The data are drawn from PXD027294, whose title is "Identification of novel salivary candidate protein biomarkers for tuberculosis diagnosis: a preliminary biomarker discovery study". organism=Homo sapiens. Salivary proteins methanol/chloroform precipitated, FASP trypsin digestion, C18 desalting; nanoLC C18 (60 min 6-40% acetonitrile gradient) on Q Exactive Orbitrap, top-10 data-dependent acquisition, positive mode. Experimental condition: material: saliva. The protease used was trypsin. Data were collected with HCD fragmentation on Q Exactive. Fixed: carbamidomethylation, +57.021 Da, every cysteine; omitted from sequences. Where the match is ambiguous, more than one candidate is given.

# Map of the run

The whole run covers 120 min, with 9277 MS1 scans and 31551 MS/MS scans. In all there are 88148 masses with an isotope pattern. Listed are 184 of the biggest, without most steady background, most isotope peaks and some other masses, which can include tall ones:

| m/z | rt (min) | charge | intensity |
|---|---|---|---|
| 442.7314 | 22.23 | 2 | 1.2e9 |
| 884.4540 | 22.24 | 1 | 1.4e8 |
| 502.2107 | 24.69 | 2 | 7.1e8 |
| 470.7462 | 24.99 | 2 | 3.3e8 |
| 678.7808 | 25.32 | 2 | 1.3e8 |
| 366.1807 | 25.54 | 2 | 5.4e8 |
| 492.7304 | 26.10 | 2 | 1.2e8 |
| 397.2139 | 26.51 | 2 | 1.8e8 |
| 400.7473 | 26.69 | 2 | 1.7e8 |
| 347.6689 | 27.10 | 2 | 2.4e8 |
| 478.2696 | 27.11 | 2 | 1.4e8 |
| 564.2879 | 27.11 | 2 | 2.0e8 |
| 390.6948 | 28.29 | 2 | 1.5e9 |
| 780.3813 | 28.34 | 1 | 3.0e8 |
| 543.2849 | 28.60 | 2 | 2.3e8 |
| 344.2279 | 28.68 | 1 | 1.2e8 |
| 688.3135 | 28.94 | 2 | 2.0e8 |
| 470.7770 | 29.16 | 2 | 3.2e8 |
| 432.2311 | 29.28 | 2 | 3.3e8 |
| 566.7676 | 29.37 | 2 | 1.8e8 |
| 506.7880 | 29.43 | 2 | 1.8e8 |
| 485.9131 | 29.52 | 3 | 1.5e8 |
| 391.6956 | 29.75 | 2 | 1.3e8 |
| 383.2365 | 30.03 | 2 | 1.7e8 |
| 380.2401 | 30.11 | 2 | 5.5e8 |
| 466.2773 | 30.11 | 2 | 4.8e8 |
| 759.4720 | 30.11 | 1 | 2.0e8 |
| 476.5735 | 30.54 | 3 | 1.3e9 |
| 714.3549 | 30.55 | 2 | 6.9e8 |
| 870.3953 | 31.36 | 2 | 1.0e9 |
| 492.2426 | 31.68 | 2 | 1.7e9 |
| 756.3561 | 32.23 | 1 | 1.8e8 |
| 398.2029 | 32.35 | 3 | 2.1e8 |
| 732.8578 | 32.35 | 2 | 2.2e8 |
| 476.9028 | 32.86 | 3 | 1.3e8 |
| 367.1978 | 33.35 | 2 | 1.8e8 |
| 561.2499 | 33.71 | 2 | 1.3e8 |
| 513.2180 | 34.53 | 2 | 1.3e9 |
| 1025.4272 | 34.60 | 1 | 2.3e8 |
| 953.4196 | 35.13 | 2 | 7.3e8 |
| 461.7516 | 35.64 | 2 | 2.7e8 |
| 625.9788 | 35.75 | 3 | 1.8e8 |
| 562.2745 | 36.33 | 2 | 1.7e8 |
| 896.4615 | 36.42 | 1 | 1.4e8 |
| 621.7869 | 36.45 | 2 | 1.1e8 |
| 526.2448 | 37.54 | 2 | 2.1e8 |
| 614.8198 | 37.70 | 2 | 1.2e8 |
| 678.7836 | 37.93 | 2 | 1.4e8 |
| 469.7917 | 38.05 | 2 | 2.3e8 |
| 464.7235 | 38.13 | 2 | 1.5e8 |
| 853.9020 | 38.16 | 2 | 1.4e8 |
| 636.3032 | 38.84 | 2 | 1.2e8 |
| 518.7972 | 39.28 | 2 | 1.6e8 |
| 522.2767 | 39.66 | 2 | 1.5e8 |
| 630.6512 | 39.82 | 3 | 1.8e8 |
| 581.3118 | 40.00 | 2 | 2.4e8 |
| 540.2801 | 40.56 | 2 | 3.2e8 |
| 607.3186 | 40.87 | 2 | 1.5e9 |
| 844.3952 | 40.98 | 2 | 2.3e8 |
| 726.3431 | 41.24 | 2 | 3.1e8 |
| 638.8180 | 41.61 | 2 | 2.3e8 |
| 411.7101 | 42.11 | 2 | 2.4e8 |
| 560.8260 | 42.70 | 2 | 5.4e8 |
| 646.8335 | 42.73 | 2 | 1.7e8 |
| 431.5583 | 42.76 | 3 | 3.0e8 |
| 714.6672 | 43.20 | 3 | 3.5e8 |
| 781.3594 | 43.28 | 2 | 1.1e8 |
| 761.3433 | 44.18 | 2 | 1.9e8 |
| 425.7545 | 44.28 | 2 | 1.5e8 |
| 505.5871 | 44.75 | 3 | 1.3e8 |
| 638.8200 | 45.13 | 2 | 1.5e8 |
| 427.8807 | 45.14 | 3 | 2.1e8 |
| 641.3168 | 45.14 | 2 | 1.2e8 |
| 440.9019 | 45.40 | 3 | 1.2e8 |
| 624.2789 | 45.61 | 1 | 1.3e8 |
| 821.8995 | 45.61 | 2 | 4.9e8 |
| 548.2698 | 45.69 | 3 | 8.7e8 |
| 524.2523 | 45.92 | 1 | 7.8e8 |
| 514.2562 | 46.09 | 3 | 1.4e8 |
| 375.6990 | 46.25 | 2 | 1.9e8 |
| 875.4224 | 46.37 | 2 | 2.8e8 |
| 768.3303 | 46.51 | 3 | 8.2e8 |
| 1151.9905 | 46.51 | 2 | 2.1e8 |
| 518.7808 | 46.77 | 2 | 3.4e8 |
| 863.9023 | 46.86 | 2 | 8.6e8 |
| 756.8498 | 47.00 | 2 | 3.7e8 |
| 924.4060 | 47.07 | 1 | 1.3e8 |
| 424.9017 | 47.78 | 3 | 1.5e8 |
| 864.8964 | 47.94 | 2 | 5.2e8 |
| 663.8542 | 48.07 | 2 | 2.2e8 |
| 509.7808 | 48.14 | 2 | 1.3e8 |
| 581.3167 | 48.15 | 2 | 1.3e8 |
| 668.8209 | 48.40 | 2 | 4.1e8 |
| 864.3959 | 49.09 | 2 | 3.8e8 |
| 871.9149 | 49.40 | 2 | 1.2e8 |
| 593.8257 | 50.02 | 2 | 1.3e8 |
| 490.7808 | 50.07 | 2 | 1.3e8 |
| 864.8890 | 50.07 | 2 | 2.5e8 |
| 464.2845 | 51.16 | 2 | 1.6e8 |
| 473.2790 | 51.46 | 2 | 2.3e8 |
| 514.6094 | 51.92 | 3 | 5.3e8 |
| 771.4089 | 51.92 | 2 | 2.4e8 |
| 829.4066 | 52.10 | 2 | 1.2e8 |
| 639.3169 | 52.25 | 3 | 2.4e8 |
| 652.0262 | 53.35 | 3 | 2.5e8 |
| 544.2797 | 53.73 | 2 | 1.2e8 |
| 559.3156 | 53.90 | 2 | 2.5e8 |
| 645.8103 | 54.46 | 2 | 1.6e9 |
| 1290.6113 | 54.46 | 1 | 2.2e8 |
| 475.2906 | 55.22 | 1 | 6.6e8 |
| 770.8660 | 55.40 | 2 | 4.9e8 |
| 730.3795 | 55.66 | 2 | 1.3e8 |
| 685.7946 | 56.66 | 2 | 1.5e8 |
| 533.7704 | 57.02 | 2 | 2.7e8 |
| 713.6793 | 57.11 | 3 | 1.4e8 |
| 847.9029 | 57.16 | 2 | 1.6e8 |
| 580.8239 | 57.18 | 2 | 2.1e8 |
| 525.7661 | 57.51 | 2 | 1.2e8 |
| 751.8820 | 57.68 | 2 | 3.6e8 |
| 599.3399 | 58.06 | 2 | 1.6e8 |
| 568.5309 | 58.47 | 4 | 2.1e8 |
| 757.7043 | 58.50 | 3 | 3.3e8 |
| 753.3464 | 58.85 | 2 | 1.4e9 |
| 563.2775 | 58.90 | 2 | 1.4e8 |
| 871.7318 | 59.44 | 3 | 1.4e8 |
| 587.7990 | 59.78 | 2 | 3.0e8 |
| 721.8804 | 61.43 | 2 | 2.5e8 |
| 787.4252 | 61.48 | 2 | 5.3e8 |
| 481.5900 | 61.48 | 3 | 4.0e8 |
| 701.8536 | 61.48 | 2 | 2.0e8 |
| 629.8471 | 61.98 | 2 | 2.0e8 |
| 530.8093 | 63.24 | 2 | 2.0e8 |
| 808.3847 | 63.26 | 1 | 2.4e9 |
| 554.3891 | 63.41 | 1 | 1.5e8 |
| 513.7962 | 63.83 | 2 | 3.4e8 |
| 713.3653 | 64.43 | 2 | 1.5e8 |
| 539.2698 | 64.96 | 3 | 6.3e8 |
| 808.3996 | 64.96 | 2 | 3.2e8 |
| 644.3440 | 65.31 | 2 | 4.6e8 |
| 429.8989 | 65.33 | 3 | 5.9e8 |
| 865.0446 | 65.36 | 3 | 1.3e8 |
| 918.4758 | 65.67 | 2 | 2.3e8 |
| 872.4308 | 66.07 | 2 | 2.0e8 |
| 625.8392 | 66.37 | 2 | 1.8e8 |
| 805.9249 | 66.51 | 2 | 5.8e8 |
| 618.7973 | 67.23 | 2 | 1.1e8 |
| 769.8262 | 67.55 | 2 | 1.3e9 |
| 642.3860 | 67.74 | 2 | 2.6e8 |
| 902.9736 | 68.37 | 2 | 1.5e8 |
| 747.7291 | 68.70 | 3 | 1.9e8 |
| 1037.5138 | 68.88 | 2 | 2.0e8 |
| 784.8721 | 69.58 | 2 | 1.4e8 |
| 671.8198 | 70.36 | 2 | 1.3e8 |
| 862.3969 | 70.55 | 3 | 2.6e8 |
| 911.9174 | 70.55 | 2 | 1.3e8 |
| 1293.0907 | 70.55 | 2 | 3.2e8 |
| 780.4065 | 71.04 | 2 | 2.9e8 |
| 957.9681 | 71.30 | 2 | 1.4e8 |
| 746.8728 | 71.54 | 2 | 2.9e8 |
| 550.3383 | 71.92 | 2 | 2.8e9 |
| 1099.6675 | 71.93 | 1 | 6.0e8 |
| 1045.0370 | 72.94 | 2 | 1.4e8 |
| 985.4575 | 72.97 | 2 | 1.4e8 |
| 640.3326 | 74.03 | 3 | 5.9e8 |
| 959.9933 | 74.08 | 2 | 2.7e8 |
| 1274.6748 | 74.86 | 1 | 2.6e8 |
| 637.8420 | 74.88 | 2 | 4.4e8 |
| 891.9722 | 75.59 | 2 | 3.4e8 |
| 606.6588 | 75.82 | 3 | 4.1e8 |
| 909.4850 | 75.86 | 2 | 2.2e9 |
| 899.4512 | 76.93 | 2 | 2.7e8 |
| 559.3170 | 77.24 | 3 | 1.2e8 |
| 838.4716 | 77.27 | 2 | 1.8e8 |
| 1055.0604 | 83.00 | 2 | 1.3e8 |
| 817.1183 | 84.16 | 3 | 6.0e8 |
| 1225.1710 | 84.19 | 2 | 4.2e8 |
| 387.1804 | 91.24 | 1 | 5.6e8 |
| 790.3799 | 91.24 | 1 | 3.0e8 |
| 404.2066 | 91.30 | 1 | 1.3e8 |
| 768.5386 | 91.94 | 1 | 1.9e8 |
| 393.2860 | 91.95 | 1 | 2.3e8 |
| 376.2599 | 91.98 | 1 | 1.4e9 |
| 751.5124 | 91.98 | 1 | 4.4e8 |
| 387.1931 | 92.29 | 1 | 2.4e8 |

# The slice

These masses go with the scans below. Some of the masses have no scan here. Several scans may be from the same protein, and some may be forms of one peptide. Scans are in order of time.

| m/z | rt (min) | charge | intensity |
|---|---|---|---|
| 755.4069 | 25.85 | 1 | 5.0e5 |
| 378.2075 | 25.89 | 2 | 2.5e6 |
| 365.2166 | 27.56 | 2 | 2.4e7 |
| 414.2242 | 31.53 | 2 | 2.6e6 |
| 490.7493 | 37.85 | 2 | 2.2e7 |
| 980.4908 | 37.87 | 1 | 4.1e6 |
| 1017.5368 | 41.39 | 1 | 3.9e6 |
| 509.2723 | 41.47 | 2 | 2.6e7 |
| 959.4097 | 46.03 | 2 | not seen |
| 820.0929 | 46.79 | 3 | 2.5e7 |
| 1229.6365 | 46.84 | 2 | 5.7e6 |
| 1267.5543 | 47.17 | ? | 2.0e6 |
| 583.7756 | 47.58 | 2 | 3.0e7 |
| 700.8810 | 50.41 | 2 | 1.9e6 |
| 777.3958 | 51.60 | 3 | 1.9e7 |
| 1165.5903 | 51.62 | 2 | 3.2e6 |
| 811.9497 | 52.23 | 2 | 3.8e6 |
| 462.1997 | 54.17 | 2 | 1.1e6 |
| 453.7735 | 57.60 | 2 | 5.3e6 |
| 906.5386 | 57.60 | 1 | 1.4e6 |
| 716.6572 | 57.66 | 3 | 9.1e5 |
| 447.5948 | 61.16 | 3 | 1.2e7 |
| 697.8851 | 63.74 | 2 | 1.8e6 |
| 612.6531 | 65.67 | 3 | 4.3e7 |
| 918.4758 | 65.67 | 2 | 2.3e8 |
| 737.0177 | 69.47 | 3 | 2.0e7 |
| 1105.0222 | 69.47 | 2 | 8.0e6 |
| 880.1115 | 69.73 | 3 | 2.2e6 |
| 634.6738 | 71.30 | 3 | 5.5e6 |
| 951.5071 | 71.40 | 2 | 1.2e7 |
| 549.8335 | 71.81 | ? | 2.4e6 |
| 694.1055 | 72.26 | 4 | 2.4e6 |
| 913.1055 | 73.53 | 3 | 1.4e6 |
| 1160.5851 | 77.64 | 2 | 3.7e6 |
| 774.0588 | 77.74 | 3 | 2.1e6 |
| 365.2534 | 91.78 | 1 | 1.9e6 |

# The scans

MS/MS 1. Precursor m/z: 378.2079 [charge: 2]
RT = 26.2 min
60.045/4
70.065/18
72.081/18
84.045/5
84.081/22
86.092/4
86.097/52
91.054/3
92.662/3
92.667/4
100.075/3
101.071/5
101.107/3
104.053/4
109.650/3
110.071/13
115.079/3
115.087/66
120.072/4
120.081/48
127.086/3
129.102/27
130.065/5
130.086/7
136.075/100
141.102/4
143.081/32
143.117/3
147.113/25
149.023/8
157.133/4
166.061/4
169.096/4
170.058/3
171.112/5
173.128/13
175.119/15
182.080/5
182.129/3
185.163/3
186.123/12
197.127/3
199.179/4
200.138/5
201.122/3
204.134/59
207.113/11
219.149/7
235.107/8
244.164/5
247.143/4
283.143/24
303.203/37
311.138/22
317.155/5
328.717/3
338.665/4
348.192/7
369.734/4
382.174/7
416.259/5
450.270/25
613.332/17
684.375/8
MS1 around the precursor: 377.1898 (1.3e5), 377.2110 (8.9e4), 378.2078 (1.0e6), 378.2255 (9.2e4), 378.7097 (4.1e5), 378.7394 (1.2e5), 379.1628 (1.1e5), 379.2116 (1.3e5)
Possible sequences:
1. AAYFVGK 99%
Protein: Serpin B5 (SERPINB5, P36952)
Interpreted peaks: imm Y 136.075; a2 115.087; y2 204.134; imm F 120.081; y3 303.203; b2 143.081; y1-H2O 129.102; y4 450.270; y1 147.113; internal YF-CO 283.143; internal YF 311.138; imm K-NH3 84.081; imm V 72.081; y5 613.332; y2-H2O 186.123; internal AY-CO 207.113; internal AY 235.107; y6 684.375; internal AYF 382.174; y1-NH3 130.086; internal FV-CO 219.149; internal FV 247.143; imm K 101.107

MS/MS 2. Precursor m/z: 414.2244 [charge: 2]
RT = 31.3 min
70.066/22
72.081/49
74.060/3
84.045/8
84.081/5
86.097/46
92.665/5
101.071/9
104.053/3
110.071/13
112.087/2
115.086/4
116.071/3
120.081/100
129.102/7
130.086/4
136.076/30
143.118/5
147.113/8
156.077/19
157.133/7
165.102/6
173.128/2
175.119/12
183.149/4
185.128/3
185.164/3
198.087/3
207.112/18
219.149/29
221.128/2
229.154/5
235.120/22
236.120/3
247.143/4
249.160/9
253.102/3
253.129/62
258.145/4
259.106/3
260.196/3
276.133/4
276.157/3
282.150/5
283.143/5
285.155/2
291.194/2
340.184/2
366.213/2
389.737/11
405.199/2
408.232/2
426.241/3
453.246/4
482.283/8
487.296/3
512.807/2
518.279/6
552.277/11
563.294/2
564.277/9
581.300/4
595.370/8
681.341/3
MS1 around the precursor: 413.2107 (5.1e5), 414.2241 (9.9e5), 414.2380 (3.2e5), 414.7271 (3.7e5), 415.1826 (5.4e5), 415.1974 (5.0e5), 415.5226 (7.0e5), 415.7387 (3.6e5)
Possible sequences:
1. VFQSLPH 98%
Protein: Cystatin-B (CSTB, P04080)
Interpreted peaks: imm F 120.081; y2 253.129; imm V 72.081; imm L/I 86.097; a2 219.149; imm P 70.066; y2-H2O 235.120; y1 156.077; imm H 110.071; imm Q 101.071; y5-NH3 564.277; imm Q-NH3 84.045; y5-H2O 2+ 282.150; y4 453.246; b2 247.143; internal FQ 276.133; y5 581.300; y3 366.213; y5-H2O 563.294

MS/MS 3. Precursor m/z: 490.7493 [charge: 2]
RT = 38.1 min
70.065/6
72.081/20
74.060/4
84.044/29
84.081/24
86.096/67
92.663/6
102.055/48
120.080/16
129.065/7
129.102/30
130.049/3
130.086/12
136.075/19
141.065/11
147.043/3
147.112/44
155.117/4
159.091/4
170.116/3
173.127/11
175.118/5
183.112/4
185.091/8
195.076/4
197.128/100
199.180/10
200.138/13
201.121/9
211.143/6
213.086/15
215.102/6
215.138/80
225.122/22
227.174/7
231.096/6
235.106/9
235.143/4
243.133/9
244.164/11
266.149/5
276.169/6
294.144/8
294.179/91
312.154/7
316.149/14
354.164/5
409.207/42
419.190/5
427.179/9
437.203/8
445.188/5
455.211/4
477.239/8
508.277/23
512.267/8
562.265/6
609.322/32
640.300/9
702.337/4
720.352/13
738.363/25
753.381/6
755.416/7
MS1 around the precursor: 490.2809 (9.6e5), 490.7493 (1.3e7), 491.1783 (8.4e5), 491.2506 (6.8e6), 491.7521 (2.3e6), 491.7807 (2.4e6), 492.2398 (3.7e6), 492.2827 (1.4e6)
Possible sequences:
1. ELETVDFK 99%
Protein: Serpin B5 (SERPINB5, P36952)
Interpreted peaks: y2 294.179; a2 215.138; imm L/I 86.096; a1 102.055; y1 147.112; y3 409.207; y5 609.322; y1-H2O 129.102; imm E-H2O 84.044; y6 738.363; imm K-NH3 84.081; y4 508.277; b2-H2O 225.122; imm V 72.081; imm F 120.080; internal ET-H2O 213.086; internal TVD 316.149; y6-H2O 720.352; y1-NH3 130.086; internal TV-CO 173.127; internal TV 201.121; b2 243.133; internal VD 215.102; internal ET 231.096; y2-H2O 276.169; b3-H2O 354.164; internal ETVD 445.188; imm T 74.060; internal TV-H2O 183.112; b4-H2O 455.211

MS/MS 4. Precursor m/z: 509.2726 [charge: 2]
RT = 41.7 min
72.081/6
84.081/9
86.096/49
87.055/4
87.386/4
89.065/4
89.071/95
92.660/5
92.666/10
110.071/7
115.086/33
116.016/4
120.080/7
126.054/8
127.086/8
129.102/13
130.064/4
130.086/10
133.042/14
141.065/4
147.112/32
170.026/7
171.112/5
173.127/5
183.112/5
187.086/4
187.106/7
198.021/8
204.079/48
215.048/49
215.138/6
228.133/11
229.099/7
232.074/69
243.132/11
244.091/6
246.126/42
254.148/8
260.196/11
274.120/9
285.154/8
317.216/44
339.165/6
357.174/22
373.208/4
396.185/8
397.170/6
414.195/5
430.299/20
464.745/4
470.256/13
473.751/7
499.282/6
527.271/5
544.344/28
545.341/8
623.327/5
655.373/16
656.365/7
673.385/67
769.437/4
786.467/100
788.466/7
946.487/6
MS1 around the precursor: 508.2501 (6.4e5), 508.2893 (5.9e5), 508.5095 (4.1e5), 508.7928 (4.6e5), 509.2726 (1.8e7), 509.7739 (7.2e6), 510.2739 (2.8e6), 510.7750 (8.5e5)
Possible sequences:
1. ACLENLGLK 99%
Protein: Serpin B5 (SERPINB5, P36952)
Interpreted peaks: y7 786.467; b2 232.074; y6 673.385; imm L/I 86.096; a2 204.079; y3 317.216; internal CL-CO 246.126; y1 147.112; y5 544.344; internal LEN 357.174; y4 430.299; y6-H2O 655.373; imm C(cam) 133.042; y1-H2O 129.102; internal LENL 470.256; internal NL 228.133; internal LE 243.132; y2 260.196; y1-NH3 130.086; internal CL 274.120; imm K-NH3 84.081; internal NLG 285.154; y8 2+ 473.751; internal LEN-H2O 339.165; internal LE-CO 215.138; internal EN 244.091; internal ENLG 414.195; internal LG 171.112; y8-H2O 2+ 464.745; y7-NH3 769.437; imm N 87.055

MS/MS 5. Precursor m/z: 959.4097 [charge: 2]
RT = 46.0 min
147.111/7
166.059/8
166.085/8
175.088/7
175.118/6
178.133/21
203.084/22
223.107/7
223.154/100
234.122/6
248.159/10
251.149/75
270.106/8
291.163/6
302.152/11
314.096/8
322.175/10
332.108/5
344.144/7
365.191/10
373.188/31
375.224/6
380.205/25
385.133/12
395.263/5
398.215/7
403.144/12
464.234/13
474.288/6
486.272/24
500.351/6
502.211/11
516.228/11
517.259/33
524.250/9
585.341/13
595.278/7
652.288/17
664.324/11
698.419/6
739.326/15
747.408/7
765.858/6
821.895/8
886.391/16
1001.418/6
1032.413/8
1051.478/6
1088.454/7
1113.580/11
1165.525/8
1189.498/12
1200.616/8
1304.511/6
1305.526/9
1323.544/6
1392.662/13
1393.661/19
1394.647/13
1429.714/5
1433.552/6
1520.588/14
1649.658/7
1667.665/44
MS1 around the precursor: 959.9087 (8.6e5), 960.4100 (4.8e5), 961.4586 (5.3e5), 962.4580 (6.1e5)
Possible sequences:
1. HIFSEDTSDFSGMSETK 98%
Protein: Serpin B5 (SERPINB5, P36952)
Interpreted peaks: a2 223.154; b2 251.149; y15 1667.665; b3-H2O 380.205; y6 652.288; y8 886.391; y7 739.326; y14 1520.588; y4 464.234; y11 1189.498; y2 248.159; b12-H2O 1305.526; internal SED-H2O 314.096; b9 1032.413; b3 398.215; y10 1088.454; y15-H2O 1649.658; y1 147.111; y5 595.278; y12 1304.511; y9 1001.418; y13 1433.552; b12 1323.544; internal SED 332.108

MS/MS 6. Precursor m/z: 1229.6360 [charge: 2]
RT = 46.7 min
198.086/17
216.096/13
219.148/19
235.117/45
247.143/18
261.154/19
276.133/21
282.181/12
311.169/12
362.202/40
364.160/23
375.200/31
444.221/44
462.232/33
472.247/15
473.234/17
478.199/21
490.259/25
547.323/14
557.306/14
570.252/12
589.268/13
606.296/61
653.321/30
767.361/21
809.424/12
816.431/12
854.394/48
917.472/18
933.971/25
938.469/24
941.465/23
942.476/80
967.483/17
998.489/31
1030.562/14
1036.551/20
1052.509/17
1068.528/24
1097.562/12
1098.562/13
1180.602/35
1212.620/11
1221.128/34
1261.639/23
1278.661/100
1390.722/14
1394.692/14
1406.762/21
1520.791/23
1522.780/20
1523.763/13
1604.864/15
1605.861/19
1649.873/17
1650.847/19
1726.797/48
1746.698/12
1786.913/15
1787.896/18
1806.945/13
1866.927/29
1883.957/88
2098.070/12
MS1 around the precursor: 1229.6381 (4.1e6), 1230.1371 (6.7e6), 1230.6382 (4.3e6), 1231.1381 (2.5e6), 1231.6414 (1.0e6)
Relative to scan 2, this peptide measures about 1630.82 Da heavier. The peaks in common include scan 2's b2. Moved by the same mass: scan 2's y1 to 1786.913 (y15 here), y2 to 1883.957 (y16 here).
Possible sequences:
1. VFQSLPHENKPLTLSNYQTNK 99%
Protein: Cystatin-B (CSTB, P04080)
Interpreted peaks: y11 1278.661; y16 1883.957; y16 2+ 942.476; internal PHENK 606.296; y7 854.394; internal PH 235.117; b4-H2O 444.221; y3 362.202; b10 1180.602; prec-NH3 2+ 1221.128; b4 462.232; b3 375.200; y5 653.321; y16-NH3 1866.927; y16-NH3 2+ 933.971; y4 490.259; b8 938.469; y9 1068.528; internal PHE 364.160; y11-NH3 1261.639; y13 1520.791; y12 1406.762; internal PHEN 478.199; internal FQ 276.133; y6 767.361; b14 iso1 1605.861; y2 261.154; a2 219.148; b2 247.143; internal QS-H2O 198.086; y8 967.483; b9 1052.509; y4-NH3 473.234; y15 1786.913; y4-H2O 472.247; b14 1604.864; b5-H2O 557.306; internal QS 216.096; y19-H2O 2+ 1097.562; b7 809.424

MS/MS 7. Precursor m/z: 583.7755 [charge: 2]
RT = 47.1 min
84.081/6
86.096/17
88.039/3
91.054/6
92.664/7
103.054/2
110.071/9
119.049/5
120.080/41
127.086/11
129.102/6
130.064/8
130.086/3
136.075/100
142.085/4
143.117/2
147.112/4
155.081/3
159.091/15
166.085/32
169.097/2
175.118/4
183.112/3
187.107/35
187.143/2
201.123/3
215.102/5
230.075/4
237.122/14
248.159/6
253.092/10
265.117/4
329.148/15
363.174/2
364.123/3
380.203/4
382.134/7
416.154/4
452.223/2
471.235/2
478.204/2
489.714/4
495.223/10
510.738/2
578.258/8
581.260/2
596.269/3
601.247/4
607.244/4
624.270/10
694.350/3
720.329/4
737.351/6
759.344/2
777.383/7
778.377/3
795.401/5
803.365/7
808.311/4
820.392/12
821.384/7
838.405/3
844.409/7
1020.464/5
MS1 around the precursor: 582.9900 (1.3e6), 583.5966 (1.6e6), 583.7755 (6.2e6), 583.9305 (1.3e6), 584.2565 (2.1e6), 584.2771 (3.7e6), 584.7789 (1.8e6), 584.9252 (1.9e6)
Possible sequences:
1. AK[+43.0058]HDELTYF 70%
2. [+43.0058]-AKHDELTYF 15%
The site of the modification is ambiguous.
Protein: Cystatin-B (CSTB, P04080)
Interpreted peaks (top candidate): imm Y 136.075; imm F 120.080; y1 166.085; imm L/I 86.096; y2 329.148; internal TY-CO 237.122; b7-H2O 820.392; b5 624.270; internal HD 253.092; b4 495.223; imm H 110.071; internal HDE 382.134; b7-NH3 821.384; b6 737.351; b5-NH3 607.244; internal TY 265.117; b6-NH3 720.329; b3 380.203; b7 838.405; internal HDE-H2O 364.123; imm D 88.039; b3-NH3 363.174; b4-NH3 478.204

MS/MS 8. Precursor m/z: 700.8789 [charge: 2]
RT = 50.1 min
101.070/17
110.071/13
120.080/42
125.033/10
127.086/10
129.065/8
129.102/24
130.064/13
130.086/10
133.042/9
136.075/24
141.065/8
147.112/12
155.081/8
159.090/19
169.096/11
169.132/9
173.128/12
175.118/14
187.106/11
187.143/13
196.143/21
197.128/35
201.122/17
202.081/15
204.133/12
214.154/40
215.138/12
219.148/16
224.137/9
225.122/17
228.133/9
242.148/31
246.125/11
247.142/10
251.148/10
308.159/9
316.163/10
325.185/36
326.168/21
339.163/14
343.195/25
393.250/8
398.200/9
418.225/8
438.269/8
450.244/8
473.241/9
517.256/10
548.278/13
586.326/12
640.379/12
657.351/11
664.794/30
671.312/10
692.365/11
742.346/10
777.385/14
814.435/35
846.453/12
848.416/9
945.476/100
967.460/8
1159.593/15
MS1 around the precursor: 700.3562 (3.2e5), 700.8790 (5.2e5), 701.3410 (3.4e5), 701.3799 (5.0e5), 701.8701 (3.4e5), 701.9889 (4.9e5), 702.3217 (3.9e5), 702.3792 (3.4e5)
Possible sequences:
1. QLTLPATQCLAGK 99%
Protein: Immunoglobulin heavy constant alpha 1 (IGHA1, P01876)
Interpreted peaks: y9 945.476; a2 214.154; b3-H2O 325.185; internal LT-H2O 197.128; b2 242.148; b3 343.195; y1-H2O 129.102; b3-NH3 326.168; a1 101.070; b2-NH3 225.122; y11 1159.593; y7 777.385; y5 548.278; internal LT-CO 187.143; internal LT 215.138; y1 147.112; y2 204.133; y2-NH3 187.106; internal PA 169.096; prec-NH3 2+ 692.365; internal PATQCL 671.312; y1-NH3 130.086; y8 848.416; y9 2+ 473.241; imm C(cam) 133.042; b2-H2O 224.137; internal PATQ 398.200; internal AG 129.065; b4-H2O 438.269

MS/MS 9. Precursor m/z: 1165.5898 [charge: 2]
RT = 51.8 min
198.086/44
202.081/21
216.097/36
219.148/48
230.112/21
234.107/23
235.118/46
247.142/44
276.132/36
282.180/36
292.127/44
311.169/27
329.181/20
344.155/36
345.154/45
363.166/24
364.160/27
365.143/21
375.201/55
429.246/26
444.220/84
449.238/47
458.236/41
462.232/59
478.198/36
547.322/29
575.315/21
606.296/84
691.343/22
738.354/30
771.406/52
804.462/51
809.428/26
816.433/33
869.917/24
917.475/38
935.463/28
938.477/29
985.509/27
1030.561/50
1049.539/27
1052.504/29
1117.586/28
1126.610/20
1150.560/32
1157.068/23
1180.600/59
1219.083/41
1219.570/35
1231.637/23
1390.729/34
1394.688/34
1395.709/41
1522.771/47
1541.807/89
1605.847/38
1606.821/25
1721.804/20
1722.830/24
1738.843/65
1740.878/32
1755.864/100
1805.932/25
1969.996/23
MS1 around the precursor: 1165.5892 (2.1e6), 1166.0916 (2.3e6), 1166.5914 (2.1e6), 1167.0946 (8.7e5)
Relative to scan 6, the neutral mass is about 128.09 Da lighter. The peaks in common include scan 6's b2, b3, b4, b7, b8, b9 and b10. Moved by the same mass: scan 6's y3 to 234.107 (y2 here), y11 to 1150.560 (y10 here), y16 to 1755.864 (y15 here).
Possible sequences:
1. VFQSLPHENKPLTLSNYQTN 99%
Protein: Cystatin-B (CSTB, P04080)
Interpreted peaks: y15 1755.864; internal PHENK 606.296; b4-H2O 444.220; y15-NH3 1738.843; b10 1180.600; b4 462.232; b3 375.201; a2 219.148; internal FQS-H2O 345.154; b2 247.142; y2-H2O 216.097; y3-H2O 344.155; internal PHEN 478.198; b12 1390.729; y10 1150.560; b8 938.477; a5 547.322; b9 1052.504; internal PHE 364.160; internal QSL-H2O 311.169; b7 809.428; b16 1805.932; internal FQS 363.166; y15-NH3 2+ 869.917; y2 234.107; prec-NH3 2+ 1157.068; b5 575.315; internal SNY 365.143; internal QSL 329.181

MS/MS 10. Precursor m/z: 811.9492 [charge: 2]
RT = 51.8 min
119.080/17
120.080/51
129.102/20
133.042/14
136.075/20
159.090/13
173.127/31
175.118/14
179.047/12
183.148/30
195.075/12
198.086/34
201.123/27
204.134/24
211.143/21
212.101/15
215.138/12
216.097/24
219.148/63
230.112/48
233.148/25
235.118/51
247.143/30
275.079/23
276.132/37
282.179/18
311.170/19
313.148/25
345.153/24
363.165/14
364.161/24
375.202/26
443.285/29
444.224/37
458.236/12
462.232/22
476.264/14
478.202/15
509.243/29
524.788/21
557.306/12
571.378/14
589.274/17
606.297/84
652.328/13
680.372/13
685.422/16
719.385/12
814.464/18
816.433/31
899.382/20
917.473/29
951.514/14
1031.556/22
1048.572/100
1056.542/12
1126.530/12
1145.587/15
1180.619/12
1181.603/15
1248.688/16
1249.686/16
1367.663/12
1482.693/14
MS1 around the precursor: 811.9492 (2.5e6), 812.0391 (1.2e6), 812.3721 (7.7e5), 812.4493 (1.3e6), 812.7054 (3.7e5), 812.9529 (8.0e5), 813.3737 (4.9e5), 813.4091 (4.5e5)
Relative to scan 9, the neutral mass is about 707.28 Da lighter. The peaks in common include scan 9's b2, b3 and b4. Shifted by that mass: that scan's y10 to 443.285 (y4 here), y15 to 1048.572 (y9 here).
Possible sequences:
1. VFQSLPHENKPLTL 99%
Protein: Cystatin-B (CSTB, P04080)
Interpreted peaks: y9 1048.572; internal PHENK 606.297; a2 219.148; imm F 120.080; b4-H2O 444.224; b2 247.143; y4 443.285; internal HENK 509.243; b3 375.202; y2 233.148; internal PHE 364.161; internal FQS-H2O 345.153; y9-NH3 1031.556; b4 462.232; y9 2+ 524.788; y7 814.464; y6 685.422; y11 1248.688; y11 iso1 1249.686; internal PHEN 478.202; y8 2+ 476.264; y8 951.514; y5 571.378; internal FQS 363.165; y2-H2O 215.138; b5-H2O 557.306

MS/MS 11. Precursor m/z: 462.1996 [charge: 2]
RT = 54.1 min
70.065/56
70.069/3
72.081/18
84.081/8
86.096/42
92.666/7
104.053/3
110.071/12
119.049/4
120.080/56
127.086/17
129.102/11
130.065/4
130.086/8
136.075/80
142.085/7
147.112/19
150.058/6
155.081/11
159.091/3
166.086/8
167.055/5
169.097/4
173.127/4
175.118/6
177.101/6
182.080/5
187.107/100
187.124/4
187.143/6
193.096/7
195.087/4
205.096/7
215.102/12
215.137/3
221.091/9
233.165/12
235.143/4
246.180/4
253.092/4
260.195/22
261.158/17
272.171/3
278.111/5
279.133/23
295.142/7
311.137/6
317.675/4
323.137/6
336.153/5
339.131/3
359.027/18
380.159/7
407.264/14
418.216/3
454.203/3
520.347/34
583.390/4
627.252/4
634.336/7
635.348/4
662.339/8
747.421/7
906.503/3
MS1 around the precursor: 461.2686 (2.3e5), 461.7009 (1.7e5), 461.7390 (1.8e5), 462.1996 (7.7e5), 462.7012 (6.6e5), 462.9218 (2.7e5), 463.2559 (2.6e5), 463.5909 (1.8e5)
Possible sequences: none found

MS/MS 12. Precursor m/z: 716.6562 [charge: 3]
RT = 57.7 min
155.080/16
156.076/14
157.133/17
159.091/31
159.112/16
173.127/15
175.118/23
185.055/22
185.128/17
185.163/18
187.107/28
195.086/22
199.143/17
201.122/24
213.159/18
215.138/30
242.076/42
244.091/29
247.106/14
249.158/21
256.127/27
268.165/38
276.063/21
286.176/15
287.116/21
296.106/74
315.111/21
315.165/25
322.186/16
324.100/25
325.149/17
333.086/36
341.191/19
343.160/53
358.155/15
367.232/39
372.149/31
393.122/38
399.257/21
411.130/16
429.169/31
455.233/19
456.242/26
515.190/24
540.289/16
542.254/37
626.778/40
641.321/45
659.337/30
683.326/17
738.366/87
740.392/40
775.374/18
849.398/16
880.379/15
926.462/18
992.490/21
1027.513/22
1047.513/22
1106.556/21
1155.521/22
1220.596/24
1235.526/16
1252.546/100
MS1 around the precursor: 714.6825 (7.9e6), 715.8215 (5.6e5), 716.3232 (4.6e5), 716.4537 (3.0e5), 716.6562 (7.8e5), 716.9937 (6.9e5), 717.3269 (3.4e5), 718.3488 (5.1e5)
Possible sequences:
1. CYSVSSVLPGCAEPWNHGK 99%
Protein: Immunoglobulin heavy constant alpha 1 (IGHA1, P01876)
Interpreted peaks: y11 1252.546; y6 738.366; a2 296.106; y5 641.321; y11 2+ 626.778; internal VLPG 367.232; b3-H2O 393.122; internal LPG 268.165; imm W 159.091; y2-NH3 187.107; b2 324.100; internal PGCAE 515.190; internal PGC 315.111; y3 341.191; y4 455.233; y12 2+ 683.326; b3 411.130; y11-NH3 1235.526; y7-H2O 849.398

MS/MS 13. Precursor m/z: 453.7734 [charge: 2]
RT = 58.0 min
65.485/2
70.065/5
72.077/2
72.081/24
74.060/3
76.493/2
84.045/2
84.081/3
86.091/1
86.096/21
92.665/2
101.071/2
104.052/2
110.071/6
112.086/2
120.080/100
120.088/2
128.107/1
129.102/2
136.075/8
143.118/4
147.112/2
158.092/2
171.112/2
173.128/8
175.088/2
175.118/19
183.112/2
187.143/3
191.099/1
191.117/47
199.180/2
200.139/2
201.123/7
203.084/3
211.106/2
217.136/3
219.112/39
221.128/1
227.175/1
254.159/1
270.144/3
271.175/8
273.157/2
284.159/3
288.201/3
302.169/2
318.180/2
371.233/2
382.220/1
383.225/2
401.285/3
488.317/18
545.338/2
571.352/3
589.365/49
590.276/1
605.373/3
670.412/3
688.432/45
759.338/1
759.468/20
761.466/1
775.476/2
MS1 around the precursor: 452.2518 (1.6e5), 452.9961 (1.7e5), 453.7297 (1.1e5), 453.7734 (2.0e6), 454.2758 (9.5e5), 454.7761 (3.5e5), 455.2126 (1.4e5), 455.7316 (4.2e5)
Possible sequences:
1. FAVTSILR 99%
Protein: Immunoglobulin heavy constant alpha 1 (IGHA1, P01876)
Interpreted peaks: imm F 120.080; y5 589.365; a2 191.117; y6 688.432; b2 219.112; imm V 72.081; imm L/I 86.096; y7 759.468; y1 175.118; y4 488.317; y2-NH3 271.175; internal VT-CO 173.128; internal VT 201.123; internal AV-CO 143.118; y3 401.285; internal TSI-H2O 284.159; y2 288.201; y5-H2O 571.352; imm T 74.060; internal AV 171.112; internal TSI 302.169; internal IL-CO 199.180; y7-H2O 2+ 371.233; y1-NH3 158.092; internal VT-H2O 183.112; b3 318.180; imm R-NH3 112.086; internal IL 227.175

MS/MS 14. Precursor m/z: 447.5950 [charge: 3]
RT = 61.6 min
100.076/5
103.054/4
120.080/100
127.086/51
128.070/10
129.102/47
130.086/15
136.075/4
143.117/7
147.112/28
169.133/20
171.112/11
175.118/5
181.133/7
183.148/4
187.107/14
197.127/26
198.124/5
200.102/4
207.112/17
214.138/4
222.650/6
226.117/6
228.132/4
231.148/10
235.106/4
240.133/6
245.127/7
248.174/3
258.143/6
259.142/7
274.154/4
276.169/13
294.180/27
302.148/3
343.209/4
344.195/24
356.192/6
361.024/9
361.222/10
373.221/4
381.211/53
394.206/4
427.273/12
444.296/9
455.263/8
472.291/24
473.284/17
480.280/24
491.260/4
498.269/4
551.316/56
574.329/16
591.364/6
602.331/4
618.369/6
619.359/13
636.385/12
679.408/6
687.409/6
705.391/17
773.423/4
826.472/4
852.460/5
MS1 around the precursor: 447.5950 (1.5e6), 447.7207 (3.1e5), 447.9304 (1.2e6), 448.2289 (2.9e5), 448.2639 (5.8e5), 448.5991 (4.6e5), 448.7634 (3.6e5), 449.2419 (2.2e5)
Possible sequences: not identified

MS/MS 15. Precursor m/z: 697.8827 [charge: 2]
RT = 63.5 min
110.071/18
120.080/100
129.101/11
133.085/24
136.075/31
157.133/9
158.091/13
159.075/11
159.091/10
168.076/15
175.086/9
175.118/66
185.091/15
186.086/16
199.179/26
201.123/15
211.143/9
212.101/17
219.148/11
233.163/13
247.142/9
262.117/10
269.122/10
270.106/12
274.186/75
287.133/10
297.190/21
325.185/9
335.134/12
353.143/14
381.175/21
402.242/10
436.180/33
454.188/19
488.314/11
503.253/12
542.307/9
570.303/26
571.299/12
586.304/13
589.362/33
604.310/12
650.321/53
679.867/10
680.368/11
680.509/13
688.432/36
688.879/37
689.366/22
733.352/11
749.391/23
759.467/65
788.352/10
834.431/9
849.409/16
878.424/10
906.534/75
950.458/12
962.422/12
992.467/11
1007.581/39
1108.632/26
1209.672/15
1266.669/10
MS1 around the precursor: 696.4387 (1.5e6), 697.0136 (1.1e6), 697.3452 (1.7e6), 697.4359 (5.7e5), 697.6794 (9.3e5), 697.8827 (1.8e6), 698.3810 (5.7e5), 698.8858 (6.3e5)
Relative to scan 13, the neutral mass is about 488.22 Da heavier. Shared peaks include scan 13's y1, y4, y5, y6 and y7.
Possible sequences:
1. QGTTTFAVTSILR 99%
Protein: Immunoglobulin heavy constant alpha 1 (IGHA1, P01876)
Interpreted peaks: imm F 120.080; y8 906.534; y1 175.118; y7 759.467; y9 1007.581; prec-H2O 2+ 688.879; y6 688.432; y5 589.362; y10 1108.632; prec-NH3 2+ 689.366; b2 186.086; internal VT 201.123; b2-H2O 168.076; y11 1209.672; a2 158.091; b3-NH3 270.106; y4 488.314; internal GT 159.075; b3-H2O 269.122; b3 287.133

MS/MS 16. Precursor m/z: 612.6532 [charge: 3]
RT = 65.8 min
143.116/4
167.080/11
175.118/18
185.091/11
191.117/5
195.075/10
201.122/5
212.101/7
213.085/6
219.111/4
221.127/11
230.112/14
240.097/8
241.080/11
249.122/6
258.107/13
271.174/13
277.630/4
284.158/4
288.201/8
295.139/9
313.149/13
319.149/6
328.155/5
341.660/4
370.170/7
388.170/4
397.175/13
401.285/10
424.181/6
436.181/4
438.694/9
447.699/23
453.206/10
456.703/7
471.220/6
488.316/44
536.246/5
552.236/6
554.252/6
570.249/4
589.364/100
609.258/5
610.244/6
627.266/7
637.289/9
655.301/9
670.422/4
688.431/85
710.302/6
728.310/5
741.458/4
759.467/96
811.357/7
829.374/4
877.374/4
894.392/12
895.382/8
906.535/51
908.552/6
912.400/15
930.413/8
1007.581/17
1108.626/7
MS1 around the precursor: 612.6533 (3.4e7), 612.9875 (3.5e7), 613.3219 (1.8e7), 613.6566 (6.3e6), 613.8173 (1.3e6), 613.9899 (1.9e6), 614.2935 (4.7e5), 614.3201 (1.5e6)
Against scan 15, this peptide measures about 441.19 Da heavier. Recurring here: that scan's y1, y4, y5, y6, y7, y8, y9 and y10. Moved by the same mass: that scan's b2 to 627.266 (b6 here), b3 to 728.310 (b7 here).
Possible sequences:
1. QEPSQGTTTFAVTSILR 99%
Protein: Immunoglobulin heavy constant alpha 1 (IGHA1, P01876)
Interpreted peaks: y5 589.364; y7 759.467; y6 688.431; y8 906.535; y4 488.316; y1 175.118; y9 1007.581; b9-H2O 912.400; a2 230.112; y2-NH3 271.174; b2 258.107; internal PSQ 313.149; internal PS 185.091; internal TF-CO 221.127; internal PS-H2O 167.080; b2-NH3 241.080; y3 401.285; internal PSQ-H2O 295.139; b9 930.413; b2-H2O 240.097; y2 288.201; internal PSQG 370.170; b6 627.266; y10 1108.626; b8-H2O 811.357; internal PSQGT 471.220; b5-H2O 552.236; b6-NH3 610.244; internal TF 249.122; b7-H2O 710.302; b4-H2O 424.181; internal VT 201.122; internal FA-CO 191.117; b7 728.310; b6-H2O 609.258; internal FA 219.111; y7-H2O 741.458; b5 570.249; y6-H2O 670.422

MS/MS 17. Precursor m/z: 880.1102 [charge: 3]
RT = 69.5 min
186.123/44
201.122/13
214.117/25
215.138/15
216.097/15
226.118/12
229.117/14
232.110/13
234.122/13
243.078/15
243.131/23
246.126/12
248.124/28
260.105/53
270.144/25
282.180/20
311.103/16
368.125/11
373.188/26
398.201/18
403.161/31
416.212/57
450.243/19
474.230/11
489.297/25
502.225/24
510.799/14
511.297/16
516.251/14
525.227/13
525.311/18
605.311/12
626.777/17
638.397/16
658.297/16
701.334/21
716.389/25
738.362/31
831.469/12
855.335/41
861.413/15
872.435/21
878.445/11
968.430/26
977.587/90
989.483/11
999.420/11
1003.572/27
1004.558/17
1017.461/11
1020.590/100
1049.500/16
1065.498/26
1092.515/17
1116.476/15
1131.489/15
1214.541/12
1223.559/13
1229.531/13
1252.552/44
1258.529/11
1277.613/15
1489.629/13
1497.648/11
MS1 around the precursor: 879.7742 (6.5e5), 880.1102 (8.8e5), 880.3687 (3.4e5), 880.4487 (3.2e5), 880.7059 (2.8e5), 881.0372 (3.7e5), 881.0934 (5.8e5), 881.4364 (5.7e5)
Possible sequences:
1. VCLEITEDGGDSIEVPGARILQ[+0.9840]HK selected as M+1 60%
Protein: Serpin B5 (SERPINB5, P36952), if the peptide is right
Interpreted peaks: y9 1020.590; b2 260.105; internal CLE 403.161; y9-NH3 1003.572; b3 373.188; b4 502.225; y9 2+ iso1 511.297; y9 2+ 510.799; a2 232.110; internal PGA 226.118; b12-H2O 1258.529

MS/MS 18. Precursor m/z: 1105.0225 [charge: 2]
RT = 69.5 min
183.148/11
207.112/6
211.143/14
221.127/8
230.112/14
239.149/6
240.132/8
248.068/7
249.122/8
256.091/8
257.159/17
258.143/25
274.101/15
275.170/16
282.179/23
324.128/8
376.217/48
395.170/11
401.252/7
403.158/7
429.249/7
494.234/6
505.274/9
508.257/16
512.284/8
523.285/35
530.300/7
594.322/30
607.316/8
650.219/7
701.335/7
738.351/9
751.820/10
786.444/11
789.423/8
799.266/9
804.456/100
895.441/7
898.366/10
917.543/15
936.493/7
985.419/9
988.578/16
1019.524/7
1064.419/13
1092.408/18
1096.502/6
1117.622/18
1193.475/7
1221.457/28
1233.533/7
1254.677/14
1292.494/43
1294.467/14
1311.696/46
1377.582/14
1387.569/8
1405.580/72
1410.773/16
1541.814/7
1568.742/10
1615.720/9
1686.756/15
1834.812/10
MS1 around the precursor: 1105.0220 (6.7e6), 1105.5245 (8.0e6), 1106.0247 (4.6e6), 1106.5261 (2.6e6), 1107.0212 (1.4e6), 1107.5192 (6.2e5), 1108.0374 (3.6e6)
Possible sequences:
1. GDTFSCMVGHEALPLAFTQK 99%
Protein: Immunoglobulin heavy constant alpha 1 (IGHA1, P01876)
Interpreted peaks: y7 804.456; b13 1405.580; y3 376.217; y12 1311.696; b12 1292.494; y4 523.285; y5 594.322; b11 1221.457; y2-NH3 258.143; internal ALP 282.179; b10 1092.408; y10 1117.622; y2-H2O 257.159; y2 275.170; y9 988.578; y13 1410.773; b16 1686.756; b3 274.101; y8 917.543; internal TQ 230.112; y11 1254.677; a13 1377.582; internal LP 211.143; a10 1064.419; y7-H2O 786.444; internal LP-CO 183.148; b14 2+ 751.820; b15 1615.720; b7 799.266; y4-H2O 505.274; b3-H2O 256.091; b13-H2O 1387.569; internal TF 249.122; internal GHE 324.128; internal TF-CO 221.127; b6-H2O 650.219; internal PLAF 429.249; y14 1541.814; b4-H2O 403.158; internal SC 248.068; prec-NH3 2+ 1096.502

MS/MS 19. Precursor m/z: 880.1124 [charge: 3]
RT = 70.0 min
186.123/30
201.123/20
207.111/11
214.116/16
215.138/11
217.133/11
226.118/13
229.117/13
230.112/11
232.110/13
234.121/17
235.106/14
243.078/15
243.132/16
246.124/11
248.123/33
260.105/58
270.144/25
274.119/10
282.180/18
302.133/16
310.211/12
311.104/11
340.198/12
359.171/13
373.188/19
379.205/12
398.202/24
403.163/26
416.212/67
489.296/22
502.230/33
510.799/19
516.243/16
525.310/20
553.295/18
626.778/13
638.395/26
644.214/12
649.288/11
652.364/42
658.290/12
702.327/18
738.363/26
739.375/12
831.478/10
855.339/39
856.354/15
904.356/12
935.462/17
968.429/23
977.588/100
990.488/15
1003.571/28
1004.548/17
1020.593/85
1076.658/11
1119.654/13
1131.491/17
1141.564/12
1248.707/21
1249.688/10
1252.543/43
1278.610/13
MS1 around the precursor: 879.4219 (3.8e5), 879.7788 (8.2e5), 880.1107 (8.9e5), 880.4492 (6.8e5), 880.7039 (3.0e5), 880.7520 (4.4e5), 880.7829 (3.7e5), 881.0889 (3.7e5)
Possible sequences:
1. VCLEITEDGGDSIEVPGARILQ[+0.9840]HK selected as M+1 65%
Protein: Serpin B5 (SERPINB5, P36952), if the peptide is right
Interpreted peaks: y9 1020.593; b2 260.105; b4 502.230; y9-NH3 1003.571; internal CLE 403.163; y11 1248.707; y9 2+ 510.799; b3 373.188; internal CLEI 516.243; a2 232.110; y10 1119.654; internal PGA 226.118; y3 2+ 207.111

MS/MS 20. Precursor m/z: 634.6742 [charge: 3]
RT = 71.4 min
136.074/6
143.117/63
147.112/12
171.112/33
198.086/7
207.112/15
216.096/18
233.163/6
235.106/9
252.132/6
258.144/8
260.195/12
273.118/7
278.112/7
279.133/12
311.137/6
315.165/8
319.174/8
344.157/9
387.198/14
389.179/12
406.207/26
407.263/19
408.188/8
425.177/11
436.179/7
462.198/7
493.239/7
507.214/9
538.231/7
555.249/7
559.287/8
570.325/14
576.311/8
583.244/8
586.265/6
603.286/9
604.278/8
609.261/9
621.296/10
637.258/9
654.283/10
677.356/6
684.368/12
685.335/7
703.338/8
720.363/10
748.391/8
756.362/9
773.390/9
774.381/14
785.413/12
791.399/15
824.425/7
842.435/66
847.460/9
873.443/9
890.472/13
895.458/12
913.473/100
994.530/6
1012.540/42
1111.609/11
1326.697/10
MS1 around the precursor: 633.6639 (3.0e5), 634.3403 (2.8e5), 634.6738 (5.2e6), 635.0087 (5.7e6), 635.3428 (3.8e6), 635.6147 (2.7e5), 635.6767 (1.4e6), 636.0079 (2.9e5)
Possible sequences:
1. AVSFK[+43.0058]SQVVAGTNYFIK 90%
Protein: Cystatin-B (CSTB, P04080)
Interpreted peaks: y8 913.473; y7 842.435; a2 143.117; y9 1012.540; b2 171.112; internal SFK[+43.0058] 406.207; y3 407.263; internal SQ 216.096; internal SF-CO 207.112; b7 791.399; b4-H2O 387.198; b7-NH3 774.381; y4 570.325; b8 890.472; y2 260.195; y8-H2O 895.458; y6 785.413; y5 684.368; y1 147.112; y10 1111.609; internal NYF 425.177; y12 1326.697; b7-H2O 773.390; internal SF 235.106; b8-NH3 873.443; internal AGTN 344.157; b3 258.144; internal SQV 315.165; b5-NH3 559.287; b5 576.311; internal FK[+43.0058] 319.174; y7-H2O 824.425; internal GTN 273.118; internal GTNY 436.179; internal NY 278.112; internal SQ-H2O 198.086; internal SFK[+43.0058]S 493.239; imm Y 136.074; internal YF 311.137; y9-H2O 994.530

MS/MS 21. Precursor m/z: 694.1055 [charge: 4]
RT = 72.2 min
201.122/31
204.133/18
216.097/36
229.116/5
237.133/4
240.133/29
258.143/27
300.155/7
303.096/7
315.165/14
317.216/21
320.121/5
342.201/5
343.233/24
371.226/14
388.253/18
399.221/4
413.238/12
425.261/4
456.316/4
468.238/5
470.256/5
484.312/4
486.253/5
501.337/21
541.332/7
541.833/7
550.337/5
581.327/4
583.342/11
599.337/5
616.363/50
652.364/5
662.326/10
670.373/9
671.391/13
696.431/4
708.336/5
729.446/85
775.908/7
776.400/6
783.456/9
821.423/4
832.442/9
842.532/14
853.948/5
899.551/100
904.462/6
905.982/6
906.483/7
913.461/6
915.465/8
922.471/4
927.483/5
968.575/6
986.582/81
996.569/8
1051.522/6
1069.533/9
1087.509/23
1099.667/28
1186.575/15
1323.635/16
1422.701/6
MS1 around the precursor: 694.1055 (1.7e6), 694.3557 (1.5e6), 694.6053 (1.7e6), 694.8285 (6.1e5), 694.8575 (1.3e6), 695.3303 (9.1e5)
Possible sequences: unknown

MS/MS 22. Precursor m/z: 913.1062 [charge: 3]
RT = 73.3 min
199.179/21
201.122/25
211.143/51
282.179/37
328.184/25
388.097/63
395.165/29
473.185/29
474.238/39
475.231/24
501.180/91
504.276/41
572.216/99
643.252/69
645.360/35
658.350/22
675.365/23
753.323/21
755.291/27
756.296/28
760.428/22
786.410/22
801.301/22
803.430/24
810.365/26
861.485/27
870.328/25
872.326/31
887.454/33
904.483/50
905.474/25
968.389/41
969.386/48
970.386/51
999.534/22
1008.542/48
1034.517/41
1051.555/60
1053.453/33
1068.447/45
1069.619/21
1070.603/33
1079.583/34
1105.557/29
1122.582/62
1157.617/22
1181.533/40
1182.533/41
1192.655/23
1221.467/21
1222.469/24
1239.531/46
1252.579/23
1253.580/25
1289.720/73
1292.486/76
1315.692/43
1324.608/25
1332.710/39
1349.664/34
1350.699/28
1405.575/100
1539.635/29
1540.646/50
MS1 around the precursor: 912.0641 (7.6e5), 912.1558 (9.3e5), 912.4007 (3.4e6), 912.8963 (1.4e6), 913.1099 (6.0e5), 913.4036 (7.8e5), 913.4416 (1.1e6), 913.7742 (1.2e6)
Possible sequences:
1. GDTFSCMVGHEALPLAFTQK[+43.0058]TIDR 40%
Protein: Immunoglobulin heavy constant alpha 1 (IGHA1, P01876), if the peptide is right
Interpreted peaks: b13 1405.575; b12 1292.486; y9 1122.582; y8 1051.555; y7 904.483; y11-NH3 1315.692; y8-NH3 1034.517; y4 504.276; y11 1332.710; internal ALP 282.179; y7-NH3 887.454; y9-NH3 1105.557; internal GHEA 395.165; b11 iso1 1222.469; y6 803.430; y5 675.365; y5-NH3 658.350; y6-NH3 786.410; b11 1221.467

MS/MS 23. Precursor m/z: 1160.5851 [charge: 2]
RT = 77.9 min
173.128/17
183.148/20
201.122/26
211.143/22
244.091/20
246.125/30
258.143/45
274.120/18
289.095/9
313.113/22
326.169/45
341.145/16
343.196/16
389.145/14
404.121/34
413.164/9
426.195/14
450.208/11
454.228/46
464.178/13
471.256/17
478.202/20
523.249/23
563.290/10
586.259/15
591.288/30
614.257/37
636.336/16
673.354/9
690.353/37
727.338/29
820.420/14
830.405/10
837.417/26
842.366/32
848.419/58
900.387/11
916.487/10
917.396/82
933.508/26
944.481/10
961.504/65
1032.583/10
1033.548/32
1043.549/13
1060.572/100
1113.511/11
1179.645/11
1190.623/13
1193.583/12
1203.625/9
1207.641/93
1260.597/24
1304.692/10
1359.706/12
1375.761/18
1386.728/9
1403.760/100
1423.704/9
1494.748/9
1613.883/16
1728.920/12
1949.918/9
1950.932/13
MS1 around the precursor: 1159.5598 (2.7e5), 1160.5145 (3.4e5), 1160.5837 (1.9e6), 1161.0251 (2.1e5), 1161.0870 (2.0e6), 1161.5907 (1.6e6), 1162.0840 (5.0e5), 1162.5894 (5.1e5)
Possible sequences:
1. SLGLPENHIVFPVPIDQCIDG 99%
Protein: Neutrophil gelatinase-associated lipocalin (LCN2, P80188)
Interpreted peaks: b13 1403.760; b10 1060.572; b11 1207.641; y8 917.396; b9 961.504; b8 848.419; internal LPEN 454.228; b3 258.143; internal PID 326.169; internal PIDQC 614.257; internal PENHIV 690.353; internal DQC 404.121; internal PENHI 591.288; internal CI-CO 246.125; internal PIDQCI 727.338; a9 933.508; b2 201.122; internal LP 211.143; internal EN 244.091; internal PENH 478.202; internal LP-CO 183.148; internal CI 274.120; a13 1375.761; a2 173.128; b15 1613.883; internal PEN 341.145; internal CID 389.145; y4 464.178; b10-NH3 1043.549; y17 iso1 1950.932; b11-NH3 1190.623; b16 1728.920; y10 1113.511; a11 1179.645; b9-NH3 944.481; a10 1032.583; b12 1304.692; b8-H2O 830.405; internal QC 289.095; y17 1949.918; b13-NH3 1386.728

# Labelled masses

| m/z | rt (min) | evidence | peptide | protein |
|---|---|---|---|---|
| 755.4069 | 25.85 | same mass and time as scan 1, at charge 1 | AAYFVGK | SERPINB5 |
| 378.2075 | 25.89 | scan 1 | AAYFVGK | SERPINB5 |
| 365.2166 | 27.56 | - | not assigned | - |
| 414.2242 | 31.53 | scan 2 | VFQSLPH | CSTB |
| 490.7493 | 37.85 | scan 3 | ELETVDFK | SERPINB5 |
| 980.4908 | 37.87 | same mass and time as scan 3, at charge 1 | ELETVDFK | SERPINB5 |
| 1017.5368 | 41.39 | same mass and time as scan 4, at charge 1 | ACLENLGLK | SERPINB5 |
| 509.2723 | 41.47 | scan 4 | ACLENLGLK | SERPINB5 |
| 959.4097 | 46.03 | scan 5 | HIFSEDTSDFSGMSETK | SERPINB5 |
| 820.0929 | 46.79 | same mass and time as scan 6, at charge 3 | VFQSLPHENKPLTLSNYQTNK | CSTB |
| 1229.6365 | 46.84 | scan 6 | VFQSLPHENKPLTLSNYQTNK | CSTB |
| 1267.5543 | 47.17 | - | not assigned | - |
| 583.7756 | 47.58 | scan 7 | AK[+43.0058]HDELTYF (site uncertain) | CSTB |
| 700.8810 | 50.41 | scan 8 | QLTLPATQCLAGK | IGHA1 |
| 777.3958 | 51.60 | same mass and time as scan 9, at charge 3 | VFQSLPHENKPLTLSNYQTN | CSTB |
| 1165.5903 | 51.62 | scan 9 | VFQSLPHENKPLTLSNYQTN | CSTB |
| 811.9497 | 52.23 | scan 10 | VFQSLPHENKPLTL | CSTB |
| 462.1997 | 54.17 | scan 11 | not assigned | - |
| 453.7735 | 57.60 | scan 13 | FAVTSILR | IGHA1 |
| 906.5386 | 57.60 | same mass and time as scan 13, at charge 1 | FAVTSILR | IGHA1 |
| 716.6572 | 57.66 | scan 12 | CYSVSSVLPGCAEPWNHGK | IGHA1 |
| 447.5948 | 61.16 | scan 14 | not assigned | - |
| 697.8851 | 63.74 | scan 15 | QGTTTFAVTSILR | IGHA1 |
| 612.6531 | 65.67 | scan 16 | QEPSQGTTTFAVTSILR | IGHA1 |
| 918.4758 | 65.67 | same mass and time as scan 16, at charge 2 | QEPSQGTTTFAVTSILR | IGHA1 |
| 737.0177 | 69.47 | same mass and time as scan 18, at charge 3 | GDTFSCMVGHEALPLAFTQK | IGHA1 |
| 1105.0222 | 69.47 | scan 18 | GDTFSCMVGHEALPLAFTQK | IGHA1 |
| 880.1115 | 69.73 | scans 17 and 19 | VCLEITEDGGDSIEVPGARILQ[+0.9840]HK selected as M+1 (uncertain) | SERPINB5, if the peptide is right |
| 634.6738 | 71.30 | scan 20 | AVSFK[+43.0058]SQVVAGTNYFIK | CSTB |
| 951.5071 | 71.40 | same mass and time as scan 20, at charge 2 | AVSFK[+43.0058]SQVVAGTNYFIK | CSTB |
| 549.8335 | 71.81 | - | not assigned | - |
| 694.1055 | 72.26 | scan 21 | not assigned | - |
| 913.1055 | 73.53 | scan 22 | GDTFSCMVGHEALPLAFTQK[+43.0058]TIDR (only a guess) | IGHA1, if the peptide is right |
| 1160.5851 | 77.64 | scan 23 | SLGLPENHIVFPVPIDQCIDG | LCN2 |
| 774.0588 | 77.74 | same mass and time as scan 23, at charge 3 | SLGLPENHIVFPVPIDQCIDG | LCN2 |
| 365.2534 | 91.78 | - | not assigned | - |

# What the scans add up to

- Scans 1, 3, 4 and 5: 4 peptides of Serpin B5 (SERPINB5, P36952). These scans cover residues 115-122, 164-170 and 286-311 of its 375 residues. Scans 17 and 19 may belong here too.
- Scans 2, 6, 7, 9, 10 and 20: 6 peptides of Cystatin-B (CSTB, P04080). These scans cover residues 40-56 and 69-98 of its 98 residues.
- Scans 8, 12, 13, 15, 16 and 18: 6 peptides of Immunoglobulin heavy constant alpha 1 (IGHA1, P01876). These scans cover residues 69-81, 182-200, 283-299 and 308-327 of its 398 residues. Scan 22 may belong here too.